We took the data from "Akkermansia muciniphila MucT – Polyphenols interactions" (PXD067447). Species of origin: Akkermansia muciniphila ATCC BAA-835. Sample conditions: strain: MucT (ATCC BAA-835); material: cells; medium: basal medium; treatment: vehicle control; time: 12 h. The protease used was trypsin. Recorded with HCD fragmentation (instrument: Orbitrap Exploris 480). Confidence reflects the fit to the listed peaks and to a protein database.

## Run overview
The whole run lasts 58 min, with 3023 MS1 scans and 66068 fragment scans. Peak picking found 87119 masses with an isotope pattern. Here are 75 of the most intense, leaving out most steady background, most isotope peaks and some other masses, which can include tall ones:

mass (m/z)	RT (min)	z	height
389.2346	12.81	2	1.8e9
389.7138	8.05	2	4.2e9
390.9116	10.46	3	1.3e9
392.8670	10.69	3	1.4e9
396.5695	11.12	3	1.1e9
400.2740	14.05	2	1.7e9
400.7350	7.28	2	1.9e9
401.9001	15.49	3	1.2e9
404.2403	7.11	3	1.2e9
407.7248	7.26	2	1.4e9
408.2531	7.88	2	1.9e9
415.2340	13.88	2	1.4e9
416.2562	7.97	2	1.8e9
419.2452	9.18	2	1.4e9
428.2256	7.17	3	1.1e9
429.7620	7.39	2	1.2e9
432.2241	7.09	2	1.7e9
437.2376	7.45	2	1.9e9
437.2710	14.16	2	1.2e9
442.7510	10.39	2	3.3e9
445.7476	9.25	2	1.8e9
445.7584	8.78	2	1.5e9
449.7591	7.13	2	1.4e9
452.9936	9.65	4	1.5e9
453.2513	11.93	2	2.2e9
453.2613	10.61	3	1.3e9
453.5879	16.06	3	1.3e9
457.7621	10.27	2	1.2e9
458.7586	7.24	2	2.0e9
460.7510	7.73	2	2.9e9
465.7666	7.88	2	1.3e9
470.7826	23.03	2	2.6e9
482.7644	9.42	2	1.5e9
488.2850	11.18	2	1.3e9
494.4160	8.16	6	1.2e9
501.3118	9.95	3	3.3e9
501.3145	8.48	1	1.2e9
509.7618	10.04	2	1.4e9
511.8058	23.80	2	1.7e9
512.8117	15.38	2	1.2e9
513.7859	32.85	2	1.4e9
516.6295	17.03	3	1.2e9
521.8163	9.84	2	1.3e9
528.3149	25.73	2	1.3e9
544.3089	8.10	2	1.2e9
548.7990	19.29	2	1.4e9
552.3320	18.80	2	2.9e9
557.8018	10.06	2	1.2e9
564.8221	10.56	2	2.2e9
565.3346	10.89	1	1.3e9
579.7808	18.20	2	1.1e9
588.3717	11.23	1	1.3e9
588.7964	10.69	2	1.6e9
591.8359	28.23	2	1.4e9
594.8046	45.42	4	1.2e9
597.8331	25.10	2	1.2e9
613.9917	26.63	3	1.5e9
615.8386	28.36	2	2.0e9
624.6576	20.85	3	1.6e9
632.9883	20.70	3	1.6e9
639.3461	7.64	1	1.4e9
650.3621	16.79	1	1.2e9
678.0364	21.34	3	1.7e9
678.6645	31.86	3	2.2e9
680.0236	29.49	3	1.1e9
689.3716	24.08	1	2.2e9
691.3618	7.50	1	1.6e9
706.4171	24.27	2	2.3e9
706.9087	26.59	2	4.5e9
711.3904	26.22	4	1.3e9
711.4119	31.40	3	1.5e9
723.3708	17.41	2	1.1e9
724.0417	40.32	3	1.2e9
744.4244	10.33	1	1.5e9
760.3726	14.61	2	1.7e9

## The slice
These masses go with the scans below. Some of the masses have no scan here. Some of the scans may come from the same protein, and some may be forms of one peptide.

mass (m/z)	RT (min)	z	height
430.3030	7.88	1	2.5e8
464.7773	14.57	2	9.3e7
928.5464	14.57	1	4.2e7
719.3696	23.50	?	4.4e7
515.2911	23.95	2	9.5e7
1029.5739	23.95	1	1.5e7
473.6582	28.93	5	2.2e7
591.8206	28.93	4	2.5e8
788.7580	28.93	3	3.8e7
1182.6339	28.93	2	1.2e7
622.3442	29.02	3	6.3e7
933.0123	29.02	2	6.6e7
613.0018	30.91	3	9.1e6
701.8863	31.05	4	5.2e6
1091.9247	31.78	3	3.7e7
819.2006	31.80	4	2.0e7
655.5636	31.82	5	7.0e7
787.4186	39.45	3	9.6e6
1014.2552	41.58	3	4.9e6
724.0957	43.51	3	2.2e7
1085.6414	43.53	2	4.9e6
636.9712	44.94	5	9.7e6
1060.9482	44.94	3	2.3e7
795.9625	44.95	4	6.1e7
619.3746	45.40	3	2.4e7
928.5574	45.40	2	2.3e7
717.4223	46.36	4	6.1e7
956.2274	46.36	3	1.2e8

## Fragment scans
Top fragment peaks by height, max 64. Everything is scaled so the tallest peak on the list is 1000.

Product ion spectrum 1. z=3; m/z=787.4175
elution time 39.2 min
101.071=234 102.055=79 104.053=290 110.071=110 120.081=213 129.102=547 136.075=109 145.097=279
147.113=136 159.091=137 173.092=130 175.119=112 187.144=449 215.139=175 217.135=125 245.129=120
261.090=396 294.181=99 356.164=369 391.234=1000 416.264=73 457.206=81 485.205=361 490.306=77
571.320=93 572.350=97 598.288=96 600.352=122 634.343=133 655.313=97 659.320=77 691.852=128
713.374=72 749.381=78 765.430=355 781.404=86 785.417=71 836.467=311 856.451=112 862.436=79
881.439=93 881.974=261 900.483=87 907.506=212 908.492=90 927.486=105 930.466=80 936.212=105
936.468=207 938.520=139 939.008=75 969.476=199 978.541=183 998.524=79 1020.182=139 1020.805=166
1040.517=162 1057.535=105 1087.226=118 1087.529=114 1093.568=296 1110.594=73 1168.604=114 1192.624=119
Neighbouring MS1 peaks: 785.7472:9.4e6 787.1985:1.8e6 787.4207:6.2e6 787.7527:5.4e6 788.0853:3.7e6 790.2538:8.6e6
Possible sequences: {"[Gln->pyro-Glu]-QIMELGAKDAKVDAAAGAFVPFK": 0.99}
Peak assignments:
immonium Q	101.071
immonium E	102.055
immonium M	104.053
immonium F	120.081
y1-H2O	129.102
y1	147.113
PF-CO internal	217.135
PF internal	245.129
ME internal	261.090
y2	294.181
b3	356.164
y3	391.234
b4	485.205
y4	490.306
b5	598.288
b12 2+	634.343
b6	655.313
b13 2+	691.852
y7	765.430
y8	836.467
b18 2+	862.436
y18 2+	881.974
y9	907.506
y19 2+	938.520
b9	969.476
y10	978.541
b10	1040.517
y11	1093.568
b11	1168.604

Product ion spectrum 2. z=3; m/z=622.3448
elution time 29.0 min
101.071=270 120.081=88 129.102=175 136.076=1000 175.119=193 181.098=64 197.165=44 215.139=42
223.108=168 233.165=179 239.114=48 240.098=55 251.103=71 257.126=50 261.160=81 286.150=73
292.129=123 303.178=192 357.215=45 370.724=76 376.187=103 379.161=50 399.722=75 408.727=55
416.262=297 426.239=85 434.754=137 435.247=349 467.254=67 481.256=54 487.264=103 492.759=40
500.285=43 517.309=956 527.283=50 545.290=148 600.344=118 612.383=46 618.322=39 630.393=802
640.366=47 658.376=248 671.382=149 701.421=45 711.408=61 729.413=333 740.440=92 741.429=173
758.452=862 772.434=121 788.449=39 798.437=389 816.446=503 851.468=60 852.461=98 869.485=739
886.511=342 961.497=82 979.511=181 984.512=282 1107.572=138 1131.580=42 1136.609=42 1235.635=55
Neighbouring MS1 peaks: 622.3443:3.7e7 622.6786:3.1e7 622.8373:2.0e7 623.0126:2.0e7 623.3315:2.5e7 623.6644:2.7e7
Possible sequences: {"KLDSTLASYQQLTLQR": 0.99}
Peak assignments:
immonium Q	101.071
immonium Y	136.076
y1	175.119
TL internal	215.139
SY-CO internal	223.108
SY internal	251.103
QQ internal	257.126
y2-NH3	286.150
YQ internal	292.129
y2	303.178
b3	357.215
y6-H2O 2+	370.724
SYQ internal	379.161
b8-H2O 2+	399.722
b8 2+	408.727
y3	416.262
b4-H2O	426.239
y7-H2O 2+	434.754
y7-NH3 2+	435.247
b9-H2O 2+	481.256
y4-NH3	500.285
y4	517.309
b5-H2O	527.283
b5	545.290
y5-H2O	612.383
b11 2+	618.322
y5	630.393
b6-H2O	640.366
b6	658.376
a7	701.421
b7-H2O	711.408
b7	729.413
y6-H2O	740.440
y6-NH3	741.429
y6	758.452
a8	788.449
b8-H2O	798.437
b8	816.446
y7-NH3	869.485
y7	886.511
b9-H2O	961.497
b9	979.511
b10	1107.572
y9	1136.609
b11	1235.635
Probable second peptide in the scan: LFDPTAITNPR (2+), giving b2 261.160, b3 376.187, y4 487.264, y5 600.344, y6 671.382, y7 772.434, y9 984.512, y10 1131.580

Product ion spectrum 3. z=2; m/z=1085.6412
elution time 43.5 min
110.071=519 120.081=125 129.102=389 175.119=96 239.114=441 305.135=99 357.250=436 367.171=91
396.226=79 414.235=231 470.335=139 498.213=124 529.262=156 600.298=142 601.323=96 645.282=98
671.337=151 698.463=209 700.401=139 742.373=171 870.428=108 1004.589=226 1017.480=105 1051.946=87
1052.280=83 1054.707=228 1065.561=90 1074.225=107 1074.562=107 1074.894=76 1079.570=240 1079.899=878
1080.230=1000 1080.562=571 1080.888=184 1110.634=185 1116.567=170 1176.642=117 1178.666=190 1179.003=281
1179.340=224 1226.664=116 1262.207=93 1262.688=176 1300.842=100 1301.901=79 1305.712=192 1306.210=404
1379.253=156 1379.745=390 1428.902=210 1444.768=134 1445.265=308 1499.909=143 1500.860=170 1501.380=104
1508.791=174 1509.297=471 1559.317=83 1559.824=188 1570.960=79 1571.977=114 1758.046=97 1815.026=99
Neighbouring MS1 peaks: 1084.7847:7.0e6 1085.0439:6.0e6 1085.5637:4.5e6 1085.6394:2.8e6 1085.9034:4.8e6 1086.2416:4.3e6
Possible sequences: {"DAKVDAAAGAFVPFKLVLPLK": 0.99}
Peak assignments:
immonium F	120.081
y1-H2O	129.102
y3	357.250
b4-H2O	396.226
b4	414.235
y4	470.335
b5	529.262
b6	600.298
b7	671.337
PFKLVL internal	698.463
b8	742.373
b10	870.428
y9	1054.707
b12	1116.567
y11	1300.842
y13	1428.902
y15	1570.960

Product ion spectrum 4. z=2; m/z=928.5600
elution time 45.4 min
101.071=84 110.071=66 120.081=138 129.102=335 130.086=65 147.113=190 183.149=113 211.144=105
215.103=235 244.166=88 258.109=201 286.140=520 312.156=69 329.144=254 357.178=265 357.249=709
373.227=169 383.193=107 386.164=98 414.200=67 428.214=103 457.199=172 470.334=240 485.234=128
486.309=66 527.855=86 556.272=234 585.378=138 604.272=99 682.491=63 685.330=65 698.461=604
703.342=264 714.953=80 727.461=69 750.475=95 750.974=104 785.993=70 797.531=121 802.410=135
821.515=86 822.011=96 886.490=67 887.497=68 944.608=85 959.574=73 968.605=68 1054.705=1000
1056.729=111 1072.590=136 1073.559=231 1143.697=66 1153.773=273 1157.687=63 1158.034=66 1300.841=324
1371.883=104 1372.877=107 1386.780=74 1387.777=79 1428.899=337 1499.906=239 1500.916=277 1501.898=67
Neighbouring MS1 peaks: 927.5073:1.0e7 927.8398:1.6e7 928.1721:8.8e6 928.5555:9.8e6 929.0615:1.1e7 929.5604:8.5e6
Relative to scan 3, the neutral mass is about 314.16 Da lighter. Recurring here: scan 3's y3, y4, y9, y11 and y13. Moved by the same mass: scan 3's b5 to 215.103 (b2 here), b6 to 286.140 (b3 here), b7 to 357.178 (b4 here), b8 to 428.214 (b5 here), b10 to 556.272 (b7 here).
Possible sequences: {"VDAAAGAFVPFKLVLPLK": 0.99}
Peak assignments:
immonium F	120.081
y1-H2O	129.102
y1-NH3	130.086
y1	147.113
LP-CO internal	183.149
LP internal	211.144
b2	215.103
DAA internal	258.109
b3	286.140
DAAA internal	329.144
b4	357.178
y3	357.249
PFK internal	373.227
b5	428.214
y4	470.334
b6	485.234
PFKL internal	486.309
y9 2+	527.855
b7	556.272
PFKLV internal	585.378
y6	682.491
b8-H2O	685.330
PFKLVL internal	698.461
b8	703.342
y13 2+	714.953
y14 2+	750.475
y14 2+ isotope	750.974
y15 2+	785.993
b9	802.410
y16 2+	821.515
y16 2+ isotope	822.011
y9	1054.705
y10	1153.773
y11	1300.841
y12	1371.883
y12 isotope	1372.877
b14	1386.780
b14 isotope	1387.777
y13	1428.899

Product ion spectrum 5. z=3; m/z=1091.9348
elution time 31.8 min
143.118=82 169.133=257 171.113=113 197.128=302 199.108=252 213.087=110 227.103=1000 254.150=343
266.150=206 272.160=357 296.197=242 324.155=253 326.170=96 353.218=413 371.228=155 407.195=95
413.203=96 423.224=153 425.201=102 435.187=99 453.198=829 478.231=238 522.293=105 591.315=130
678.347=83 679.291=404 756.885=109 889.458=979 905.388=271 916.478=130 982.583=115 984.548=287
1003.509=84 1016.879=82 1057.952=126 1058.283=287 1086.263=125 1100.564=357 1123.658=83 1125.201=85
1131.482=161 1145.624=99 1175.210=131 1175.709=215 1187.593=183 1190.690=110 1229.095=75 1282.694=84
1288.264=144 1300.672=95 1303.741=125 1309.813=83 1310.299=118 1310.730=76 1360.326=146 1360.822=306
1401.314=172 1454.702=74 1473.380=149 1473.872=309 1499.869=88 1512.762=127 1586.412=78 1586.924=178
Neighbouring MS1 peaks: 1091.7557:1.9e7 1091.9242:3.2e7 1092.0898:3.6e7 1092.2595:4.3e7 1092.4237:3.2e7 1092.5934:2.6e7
Possible sequences: {"IIQDLQAKIDGNKESLFTFKPGDVKLEAR": 0.60}
Peak assignments:
y9	984.548
precursor-NH3 3+	1086.263
b20 2+	1145.624

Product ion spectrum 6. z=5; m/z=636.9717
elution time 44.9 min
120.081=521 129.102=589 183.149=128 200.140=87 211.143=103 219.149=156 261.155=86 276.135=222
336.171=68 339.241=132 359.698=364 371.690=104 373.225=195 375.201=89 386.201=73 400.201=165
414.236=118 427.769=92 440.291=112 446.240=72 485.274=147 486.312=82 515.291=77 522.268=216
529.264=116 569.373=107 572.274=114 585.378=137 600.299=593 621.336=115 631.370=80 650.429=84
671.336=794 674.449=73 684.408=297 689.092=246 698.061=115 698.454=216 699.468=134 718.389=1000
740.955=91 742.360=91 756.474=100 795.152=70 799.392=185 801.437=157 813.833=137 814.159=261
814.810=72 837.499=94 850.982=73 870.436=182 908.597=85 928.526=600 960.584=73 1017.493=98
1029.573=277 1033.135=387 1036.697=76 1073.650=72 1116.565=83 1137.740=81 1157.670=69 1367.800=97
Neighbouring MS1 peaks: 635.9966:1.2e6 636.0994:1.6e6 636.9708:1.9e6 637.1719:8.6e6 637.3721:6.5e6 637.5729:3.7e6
Against scan 3, the neutral mass is about 1010.55 Da heavier. Shared peaks include scan 3's b4, b5, b6, b7, b10 and b12. Moved by the same mass: scan 3's y3 to 1367.800 (y12 here).
Possible sequences: {"DAKVDAAAGAFVPFKLVLPLKTPIPVNFNK": 0.99}
Peak assignments:
immonium F	120.081
y1-H2O	129.102
LP-CO internal	183.149
AK internal	200.140
LP internal	211.143
y2	261.155
GAF internal	276.135
b7 2+	336.171
PLK internal	339.241
y6 2+	359.698
b8 2+	371.690
PFK internal	373.225
GAFV internal	375.201
b9 2+	400.201
b4	414.236
y9 2+	515.291
y4	522.268
b5	529.264
PFKLV internal	585.378
b6	600.299
y5	621.336
PLKTPI internal	650.429
b7	671.336
y12 2+	684.408
y18 3+	689.092
y6	718.389
y13 2+	740.955
b9	799.392
b16 2+	801.437
y22 3+	813.833
y23 3+	837.499
b17 2+	850.982
b10	870.436
y8	928.526
b11	1017.493
y9	1029.573
y18 2+	1033.135
y19-H2O 2+	1073.650
b12	1116.565
y10	1157.670
y12	1367.800

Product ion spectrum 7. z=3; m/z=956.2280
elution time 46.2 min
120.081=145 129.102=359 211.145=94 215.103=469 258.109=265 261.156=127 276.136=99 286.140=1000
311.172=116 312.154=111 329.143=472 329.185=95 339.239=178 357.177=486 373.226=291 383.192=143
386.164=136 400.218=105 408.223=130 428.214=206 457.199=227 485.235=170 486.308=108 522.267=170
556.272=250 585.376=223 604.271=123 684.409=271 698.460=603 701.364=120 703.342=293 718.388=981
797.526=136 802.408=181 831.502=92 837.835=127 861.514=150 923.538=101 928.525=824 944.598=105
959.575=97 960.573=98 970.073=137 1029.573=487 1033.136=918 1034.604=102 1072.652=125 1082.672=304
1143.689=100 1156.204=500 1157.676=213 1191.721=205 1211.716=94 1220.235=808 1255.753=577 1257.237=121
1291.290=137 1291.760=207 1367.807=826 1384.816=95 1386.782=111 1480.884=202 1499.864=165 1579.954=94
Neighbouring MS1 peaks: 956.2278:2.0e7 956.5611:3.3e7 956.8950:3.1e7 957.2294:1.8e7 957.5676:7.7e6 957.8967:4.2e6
Relative to scan 6, this peptide measures about 314.16 Da lighter. The peaks in common include that scan's y4, y6, y8, y9, y10, y12, y12 2+ and y18 2+. Shifted by that mass: scan 6's b5 to 215.103 (b2 here), b6 to 286.140 (b3 here), b7 to 357.177 (b4 here), b9 to 485.235 (b6 here), b10 to 556.272 (b7 here).
Possible sequences: {"VDAAAGAFVPFKLVLPLKTPIPVNFNK": 0.99}
Peak assignments:
immonium F	120.081
y1-H2O	129.102
LP internal	211.145
b2	215.103
DAA internal	258.109
y2	261.156
GAF internal	276.136
b3	286.140
y5 2+	311.172
DAAA internal	329.143
a4	329.185
PLK internal	339.239
b4	357.177
PFK internal	373.226
a5	400.218
y3	408.223
b5	428.214
b6	485.235
PFKL internal	486.308
y4	522.267
b7	556.272
PFKLV internal	585.376
y12 2+	684.409
PFKLVL internal	698.460
y6-NH3	701.364
b8	703.342
y6	718.388
b9	802.408
y8	928.525
b19 2+	970.073
y9	1029.573
y18 2+	1033.136
y19 2+	1082.672
y20 2+	1156.204
y10	1157.676
y21 2+	1191.721
y22-NH3 2+	1211.716
y22 2+	1220.235
y23 2+	1255.753
y12	1367.807
b14	1386.782
y13	1480.884
b15	1499.864
y14	1579.954

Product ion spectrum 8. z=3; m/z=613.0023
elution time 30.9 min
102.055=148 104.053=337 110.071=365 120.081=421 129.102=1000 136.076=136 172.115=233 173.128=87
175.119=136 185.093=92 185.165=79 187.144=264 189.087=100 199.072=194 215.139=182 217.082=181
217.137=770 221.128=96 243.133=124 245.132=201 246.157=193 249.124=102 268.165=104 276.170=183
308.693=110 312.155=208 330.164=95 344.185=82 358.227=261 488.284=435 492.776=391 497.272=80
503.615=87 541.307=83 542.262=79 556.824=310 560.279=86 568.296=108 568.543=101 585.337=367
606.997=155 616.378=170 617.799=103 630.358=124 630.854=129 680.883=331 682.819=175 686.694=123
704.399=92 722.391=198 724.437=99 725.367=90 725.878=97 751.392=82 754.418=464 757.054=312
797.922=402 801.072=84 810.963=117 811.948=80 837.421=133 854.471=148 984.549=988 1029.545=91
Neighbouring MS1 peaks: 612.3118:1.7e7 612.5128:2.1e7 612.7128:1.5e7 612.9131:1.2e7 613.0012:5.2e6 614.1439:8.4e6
Possible sequences: {"ESLFTFKPGDVKLEAR": 0.99}
Peak assignments:
a1	102.055
immonium F	120.081
y1	175.119
a2	189.087
b2-H2O	199.072
LE-CO internal	215.139
b2	217.082
FT-CO internal	221.128
LE internal	243.133
y2	246.157
FT internal	249.124
FK internal	276.170
y5 2+	308.693
b3-H2O	312.155
b3	330.164
y6 2+	358.227
y4	488.284
y9 2+	492.776
PGDVK internal	497.272
y10 2+	556.824
precursor-H2O 3+	606.997
y5	616.378
y11 2+	630.358
y11 2+ isotope	630.854
y12 2+	680.883
y13 2+	754.418
y14 2+	810.963
y15 2+	854.471
y9	984.549

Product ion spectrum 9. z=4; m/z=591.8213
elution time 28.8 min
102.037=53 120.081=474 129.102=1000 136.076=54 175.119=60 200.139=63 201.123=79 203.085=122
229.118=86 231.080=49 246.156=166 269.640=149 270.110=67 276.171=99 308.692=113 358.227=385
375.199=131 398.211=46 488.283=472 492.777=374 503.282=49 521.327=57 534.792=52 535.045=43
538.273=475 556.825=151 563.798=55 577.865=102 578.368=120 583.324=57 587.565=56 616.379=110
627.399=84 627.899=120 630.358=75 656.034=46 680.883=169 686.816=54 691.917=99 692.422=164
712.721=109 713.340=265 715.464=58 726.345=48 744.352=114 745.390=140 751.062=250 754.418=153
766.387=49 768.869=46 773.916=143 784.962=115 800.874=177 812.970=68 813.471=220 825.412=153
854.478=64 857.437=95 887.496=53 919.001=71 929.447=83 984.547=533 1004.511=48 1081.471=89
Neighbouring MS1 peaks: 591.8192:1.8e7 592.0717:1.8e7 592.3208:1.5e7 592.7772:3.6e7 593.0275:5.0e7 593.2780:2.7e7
Compared with scan 8, the neutral mass is about 527.27 Da heavier. The peaks in common include that scan's y6 2+, y9, y9 2+, y10 2+, y11 2+, y12 2+, y13 2+ and y15 2+. Shifted by that mass: scan 8's b2 to 744.352 (b7 here), b3 to 857.437 (b8 here).
Possible sequences: {"IDGNKESLFTFKPGDVKLEAR": 0.99}
Peak assignments:
immonium F	120.081
y1	175.119
a2	201.123
b2	229.118
y2	246.156
PGD internal	270.110
FK internal	276.171
y5 2+	308.692
y6 2+	358.227
y3	375.199
y4	488.283
y9 2+	492.777
y13 3+	503.282
y19 4+	534.792
y19 4+ isotope	535.045
y10 2+	556.825
precursor-NH3 4+	587.565
y5	616.379
y11 2+	630.358
y12 2+	680.883
y19 3+	712.721
b7-H2O	726.345
b7	744.352
y20 3+	751.062
y13 2+	754.418
b15 2+	825.412
y15 2+	854.478
b8	857.437
y8	887.496
y16 2+	919.001
y9	984.547
b9	1004.511

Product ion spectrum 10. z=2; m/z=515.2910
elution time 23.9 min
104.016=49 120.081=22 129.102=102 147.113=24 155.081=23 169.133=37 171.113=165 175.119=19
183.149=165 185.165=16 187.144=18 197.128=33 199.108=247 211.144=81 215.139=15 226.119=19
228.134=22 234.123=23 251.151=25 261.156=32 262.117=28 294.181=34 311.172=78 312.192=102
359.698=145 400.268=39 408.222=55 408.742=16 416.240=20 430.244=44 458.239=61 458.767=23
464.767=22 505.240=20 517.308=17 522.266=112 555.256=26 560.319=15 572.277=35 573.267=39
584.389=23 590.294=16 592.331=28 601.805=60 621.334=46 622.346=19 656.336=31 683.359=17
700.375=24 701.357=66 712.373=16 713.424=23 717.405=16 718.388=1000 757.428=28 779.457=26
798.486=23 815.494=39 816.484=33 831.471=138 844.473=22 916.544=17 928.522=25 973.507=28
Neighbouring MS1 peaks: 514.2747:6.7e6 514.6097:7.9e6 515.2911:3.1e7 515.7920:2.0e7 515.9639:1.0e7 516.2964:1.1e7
Compared with scan 7, this peptide measures about 1837.09 Da lighter. Shared peaks include scan 7's y2, y3, y4, y5 2+, y6 and y8.
Possible sequences: {"TPIPVNFNK": 0.99}
Peak assignments:
immonium F	120.081
y1-H2O	129.102
y1	147.113
PV-CO internal	169.133
a2	171.113
PI-CO internal	183.149
PV internal	197.128
b2	199.108
PI internal	211.144
NF-CO internal	234.123
y2	261.156
NF internal	262.117
b3-H2O	294.181
y5 2+	311.172
b3	312.192
y6 2+	359.698
y3	408.222
y7 2+	416.240
PVNF internal	458.239
y8 2+	464.767
y4-NH3	505.240
y4	522.266
y5	621.334
b6	622.346
y6-NH3	701.357
y6	718.388
y7	831.471
y8	928.522

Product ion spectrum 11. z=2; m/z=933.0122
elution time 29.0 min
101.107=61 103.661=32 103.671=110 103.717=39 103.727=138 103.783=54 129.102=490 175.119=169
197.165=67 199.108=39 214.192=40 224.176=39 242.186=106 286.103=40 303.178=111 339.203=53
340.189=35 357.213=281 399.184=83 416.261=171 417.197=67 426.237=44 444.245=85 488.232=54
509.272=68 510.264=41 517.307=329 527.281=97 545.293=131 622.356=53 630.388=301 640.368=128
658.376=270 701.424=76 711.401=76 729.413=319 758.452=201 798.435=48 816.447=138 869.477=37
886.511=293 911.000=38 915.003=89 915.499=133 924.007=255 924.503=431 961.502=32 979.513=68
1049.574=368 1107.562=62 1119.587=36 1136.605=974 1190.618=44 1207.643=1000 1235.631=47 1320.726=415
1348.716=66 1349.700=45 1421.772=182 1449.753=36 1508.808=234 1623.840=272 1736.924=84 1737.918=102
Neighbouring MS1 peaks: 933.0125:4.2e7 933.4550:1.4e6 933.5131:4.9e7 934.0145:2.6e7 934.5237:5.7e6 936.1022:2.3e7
The same neutral mass as scan 2, in a different charge state and at about the same time. The peaks in common include that scan's y1, y2, y3, y4, y5, y6, y7 and y9.
Possible sequences: {"KLDSTLASYQQLTLQR": 0.99}
Peak assignments:
a1	101.107
y1	175.119
a2	214.192
b2-H2O	224.176
b2	242.186
y2	303.178
b3-H2O	339.203
b3-NH3	340.189
b3	357.213
y3	416.261
LDST internal	417.197
b4-H2O	426.237
b4	444.245
y4	517.307
b5-H2O	527.281
b5	545.293
y5	630.388
b6-H2O	640.368
b6	658.376
a7	701.424
b7	729.413
y6	758.452
b8-H2O	798.435
b8	816.447
y7-NH3	869.477
y7	886.511
precursor-H2O 2+	924.007
precursor-NH3 2+	924.503
b9-H2O	961.502
b9	979.513
y8	1049.574
b10	1107.562
y9-NH3	1119.587
y9	1136.605
y10-NH3	1190.618
y10	1207.643
b11	1235.631
y11	1320.726
b12	1348.716
y12	1421.772
b13	1449.753
y13	1508.808
y14	1623.840
y15	1736.924
y15 isotope	1737.918

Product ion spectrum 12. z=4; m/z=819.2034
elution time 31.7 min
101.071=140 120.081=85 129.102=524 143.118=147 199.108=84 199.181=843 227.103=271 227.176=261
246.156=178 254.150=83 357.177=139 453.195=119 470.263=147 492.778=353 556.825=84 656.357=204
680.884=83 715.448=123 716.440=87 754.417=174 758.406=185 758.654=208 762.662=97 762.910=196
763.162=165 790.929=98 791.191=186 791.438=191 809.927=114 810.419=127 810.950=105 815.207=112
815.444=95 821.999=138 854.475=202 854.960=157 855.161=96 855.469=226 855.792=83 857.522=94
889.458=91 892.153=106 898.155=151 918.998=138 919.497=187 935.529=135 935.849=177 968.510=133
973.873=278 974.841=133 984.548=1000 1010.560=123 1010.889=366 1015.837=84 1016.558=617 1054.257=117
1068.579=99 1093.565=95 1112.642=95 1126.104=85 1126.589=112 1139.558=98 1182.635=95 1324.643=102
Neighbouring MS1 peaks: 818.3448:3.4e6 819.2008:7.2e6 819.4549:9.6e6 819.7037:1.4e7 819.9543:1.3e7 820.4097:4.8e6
Against scan 9, the neutral mass is about 909.53 Da heavier. Shared peaks include that scan's y2, y9, y9 2+, y10 2+, y12 2+, y13 2+, y15 2+ and y16 2+.
Possible sequences: {"IIQDLQAKIDGNKESLFTFKPGDVKLEAR": 0.99}
Peak assignments:
immonium Q	101.071
immonium F	120.081
a2	199.181
b2	227.176
y2	246.156
IQD internal	357.177
b4	470.263
y9 2+	492.778
y10 2+	556.825
y12 2+	680.884
y6	715.448
y13 2+	754.417
y27 4+	762.662
y27 4+ isotope	762.910
y27 4+ 2nd isotope	763.162
y28 4+	790.929
b22 3+	815.444
y15 2+	854.475
y16 2+	918.998
y16 2+ isotope	919.497
y9	984.548
y19 2+	1068.579
y10	1112.642
y21 2+	1182.635

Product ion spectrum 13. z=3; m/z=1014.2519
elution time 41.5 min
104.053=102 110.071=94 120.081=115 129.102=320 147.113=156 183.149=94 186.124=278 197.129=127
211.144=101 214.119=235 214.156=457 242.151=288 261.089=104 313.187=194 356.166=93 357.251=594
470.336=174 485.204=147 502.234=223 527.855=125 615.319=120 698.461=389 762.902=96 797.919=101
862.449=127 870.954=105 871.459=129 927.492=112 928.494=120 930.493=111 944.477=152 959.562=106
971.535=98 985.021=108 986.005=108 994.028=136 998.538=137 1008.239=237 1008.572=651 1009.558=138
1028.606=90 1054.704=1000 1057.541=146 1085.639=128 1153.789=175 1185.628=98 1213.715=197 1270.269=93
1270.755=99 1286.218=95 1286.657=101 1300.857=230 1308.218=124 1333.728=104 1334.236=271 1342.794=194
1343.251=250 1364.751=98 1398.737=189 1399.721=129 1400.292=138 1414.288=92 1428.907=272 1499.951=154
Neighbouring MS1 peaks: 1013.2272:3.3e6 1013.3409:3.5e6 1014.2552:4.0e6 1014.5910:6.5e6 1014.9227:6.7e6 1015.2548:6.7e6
Compared with scan 3, this peptide measures about 870.47 Da heavier. Recurring here: that scan's y3, y4, y9, y11 and y13. Moved by the same mass: that scan's b5 to 1399.721 (b13 here).
Possible sequences: {"QIMELGAKDAKVDAAAGAFVPFKLVLPLK": 0.99}
Peak assignments:
immonium M	104.053
immonium F	120.081
y1-H2O	129.102
y1	147.113
LP-CO internal	183.149
VP internal	197.129
LP internal	211.144
AAA internal	214.119
a2	214.156
b2	242.151
ME internal	261.089
b3-NH3	356.166
y3	357.251
y4	470.336
b4-NH3	485.204
b4	502.234
y9 2+	527.855
b5	615.319
PFKLVL internal	698.461
b15-NH3 2+	762.902
b16-H2O 2+	797.919
b18-NH3 2+	862.449
b18 2+	870.954
b8	871.459
b19 2+	944.477
b20-H2O 2+	985.021
b20 2+	994.028
precursor-H2O 3+	1008.239
precursor-NH3 3+	1008.572
y9	1054.704
b10	1057.541
y21 2+	1085.639
y10	1153.789
b11	1185.628
y24 2+	1213.715
y25 2+	1270.269
b25 2+	1286.218
y11	1300.857
b26-H2O 2+	1333.728
b26-NH3 2+	1334.236
b13	1399.721
y27 2+	1400.292
y13	1428.907
y14	1499.951

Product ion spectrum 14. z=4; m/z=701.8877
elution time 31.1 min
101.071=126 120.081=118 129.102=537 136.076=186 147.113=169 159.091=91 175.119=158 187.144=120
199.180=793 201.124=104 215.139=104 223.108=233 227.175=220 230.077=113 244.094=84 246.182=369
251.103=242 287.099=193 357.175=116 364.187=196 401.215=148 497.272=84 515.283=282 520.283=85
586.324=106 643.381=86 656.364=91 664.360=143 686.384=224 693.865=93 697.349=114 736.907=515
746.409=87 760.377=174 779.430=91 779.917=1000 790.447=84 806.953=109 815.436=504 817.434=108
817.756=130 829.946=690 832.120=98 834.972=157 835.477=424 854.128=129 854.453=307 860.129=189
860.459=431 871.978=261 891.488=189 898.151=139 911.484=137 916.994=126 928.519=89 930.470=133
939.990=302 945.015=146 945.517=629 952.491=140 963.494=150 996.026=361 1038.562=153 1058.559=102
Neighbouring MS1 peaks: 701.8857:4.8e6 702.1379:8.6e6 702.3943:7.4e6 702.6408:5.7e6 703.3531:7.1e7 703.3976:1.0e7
Against scan 12, the neutral mass is about 469.26 Da lighter. Shared peaks include that scan's b2 and b22 3+. Shifted by that mass: scan 12's y6 to 246.182 (y2 here), y9 to 515.283 (y5 here), y10 to 643.381 (y6 here).
Possible sequences: {"IIQDLQAKIDGNKESLFTFKPGDVK": 0.90}
Peak assignments:
immonium Q	101.071
immonium F	120.081
y1-H2O	129.102
y1	147.113
a2	199.180
b2	227.175
y2	246.182
DGN internal	287.099
IQD internal	357.175
y5-H2O	497.272
y5	515.283
y6	643.381
y7	790.447
b22 3+	815.436
y22 3+	817.434
y23 3+	860.129
y23 3+ isotope	860.459
y8	891.488
y9	1038.562

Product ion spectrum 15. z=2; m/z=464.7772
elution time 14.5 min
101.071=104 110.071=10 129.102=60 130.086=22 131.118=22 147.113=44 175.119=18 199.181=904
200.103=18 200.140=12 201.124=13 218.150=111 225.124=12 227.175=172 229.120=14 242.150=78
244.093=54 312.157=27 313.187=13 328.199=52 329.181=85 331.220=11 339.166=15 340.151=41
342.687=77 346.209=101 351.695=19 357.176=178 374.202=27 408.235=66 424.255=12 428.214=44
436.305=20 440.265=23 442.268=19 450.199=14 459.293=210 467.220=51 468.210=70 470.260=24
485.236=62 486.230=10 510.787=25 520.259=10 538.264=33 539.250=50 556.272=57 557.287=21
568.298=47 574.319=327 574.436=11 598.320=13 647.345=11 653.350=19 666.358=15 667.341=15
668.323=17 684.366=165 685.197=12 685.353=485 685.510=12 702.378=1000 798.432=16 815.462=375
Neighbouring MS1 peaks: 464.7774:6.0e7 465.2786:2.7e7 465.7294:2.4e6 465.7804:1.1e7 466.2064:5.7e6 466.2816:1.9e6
Possible sequences: {"IIQDLQAK": 0.99}
Peak assignments:
immonium Q	101.071
y1-H2O	129.102
y1-NH3	130.086
y1	147.113
a2	199.181
QA internal	200.103
y2-H2O	200.140
y2-NH3	201.124
y2	218.150
b2	227.175
DL internal	229.120
IQ internal	242.150
QD internal	244.093
LQA internal	313.187
y3-H2O	328.199
y3-NH3	329.181
y6-H2O 2+	342.687
y3	346.209
y6 2+	351.695
IQD internal	357.176
y7 2+	408.235
DLQA internal	428.214
y4-NH3	442.268
y4	459.293
b4	470.260
QDLQ internal	485.236
y5	574.319
y6-H2O	684.366
y6-NH3	685.353
y6	702.378
y7-NH3	798.432
y7	815.462

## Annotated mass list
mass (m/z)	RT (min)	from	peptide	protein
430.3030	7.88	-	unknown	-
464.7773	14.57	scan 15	IIQDLQAK	Cell division protein FtsA (B2UR42)
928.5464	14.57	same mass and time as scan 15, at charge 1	IIQDLQAK	Cell division protein FtsA (B2UR42)
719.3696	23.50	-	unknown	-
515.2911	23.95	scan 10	TPIPVNFNK	Cell division protein FtsA (B2UR42)
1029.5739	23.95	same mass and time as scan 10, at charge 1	TPIPVNFNK	Cell division protein FtsA (B2UR42)
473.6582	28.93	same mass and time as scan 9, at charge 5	IDGNKESLFTFKPGDVKLEAR	Cell division protein FtsA (B2UR42)
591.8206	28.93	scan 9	IDGNKESLFTFKPGDVKLEAR	Cell division protein FtsA (B2UR42)
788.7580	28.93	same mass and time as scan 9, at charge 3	IDGNKESLFTFKPGDVKLEAR	Cell division protein FtsA (B2UR42)
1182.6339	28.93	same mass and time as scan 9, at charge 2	IDGNKESLFTFKPGDVKLEAR	Cell division protein FtsA (B2UR42)
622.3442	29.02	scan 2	KLDSTLASYQQLTLQR	Cell division protein FtsA (B2UR42)
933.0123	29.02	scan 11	KLDSTLASYQQLTLQR	Cell division protein FtsA (B2UR42)
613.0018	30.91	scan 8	ESLFTFKPGDVKLEAR	Cell division protein FtsA (B2UR42)
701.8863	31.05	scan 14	IIQDLQAKIDGNKESLFTFKPGDVK	Cell division protein FtsA (B2UR42)
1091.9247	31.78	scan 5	IIQDLQAKIDGNKESLFTFKPGDVKLEAR (uncertain)	Cell division protein FtsA (B2UR42), if the peptide is right
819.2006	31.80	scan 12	IIQDLQAKIDGNKESLFTFKPGDVKLEAR	Cell division protein FtsA (B2UR42)
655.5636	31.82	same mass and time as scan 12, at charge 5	IIQDLQAKIDGNKESLFTFKPGDVKLEAR	Cell division protein FtsA (B2UR42)
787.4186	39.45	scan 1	[Gln->pyro-Glu]-QIMELGAKDAKVDAAAGAFVPFK	Cell division protein FtsA (B2UR42)
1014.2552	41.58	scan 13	QIMELGAKDAKVDAAAGAFVPFKLVLPLK	Cell division protein FtsA (B2UR42)
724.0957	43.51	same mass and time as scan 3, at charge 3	DAKVDAAAGAFVPFKLVLPLK	Cell division protein FtsA (B2UR42)
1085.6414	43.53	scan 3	DAKVDAAAGAFVPFKLVLPLK	Cell division protein FtsA (B2UR42)
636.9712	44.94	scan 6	DAKVDAAAGAFVPFKLVLPLKTPIPVNFNK	Cell division protein FtsA (B2UR42)
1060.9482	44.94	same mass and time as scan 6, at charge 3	DAKVDAAAGAFVPFKLVLPLKTPIPVNFNK	Cell division protein FtsA (B2UR42)
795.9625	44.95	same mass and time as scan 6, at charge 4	DAKVDAAAGAFVPFKLVLPLKTPIPVNFNK	Cell division protein FtsA (B2UR42)
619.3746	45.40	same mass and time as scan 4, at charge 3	VDAAAGAFVPFKLVLPLK	Cell division protein FtsA (B2UR42)
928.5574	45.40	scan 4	VDAAAGAFVPFKLVLPLK	Cell division protein FtsA (B2UR42)
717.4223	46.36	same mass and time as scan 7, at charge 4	VDAAAGAFVPFKLVLPLKTPIPVNFNK	Cell division protein FtsA (B2UR42)
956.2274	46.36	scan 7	VDAAAGAFVPFKLVLPLKTPIPVNFNK	Cell division protein FtsA (B2UR42)

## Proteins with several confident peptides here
- Scans 1, 2, 3, 4, 6, 7, 8, 9, 10, 11, 12, 13, 14 and 15: 13 peptides of Cell division protein FtsA (Amuc_1101, B2UR42). These scans cover residues 414-429 and 528-594 of its 594 residues. Scan 5 may belong here too.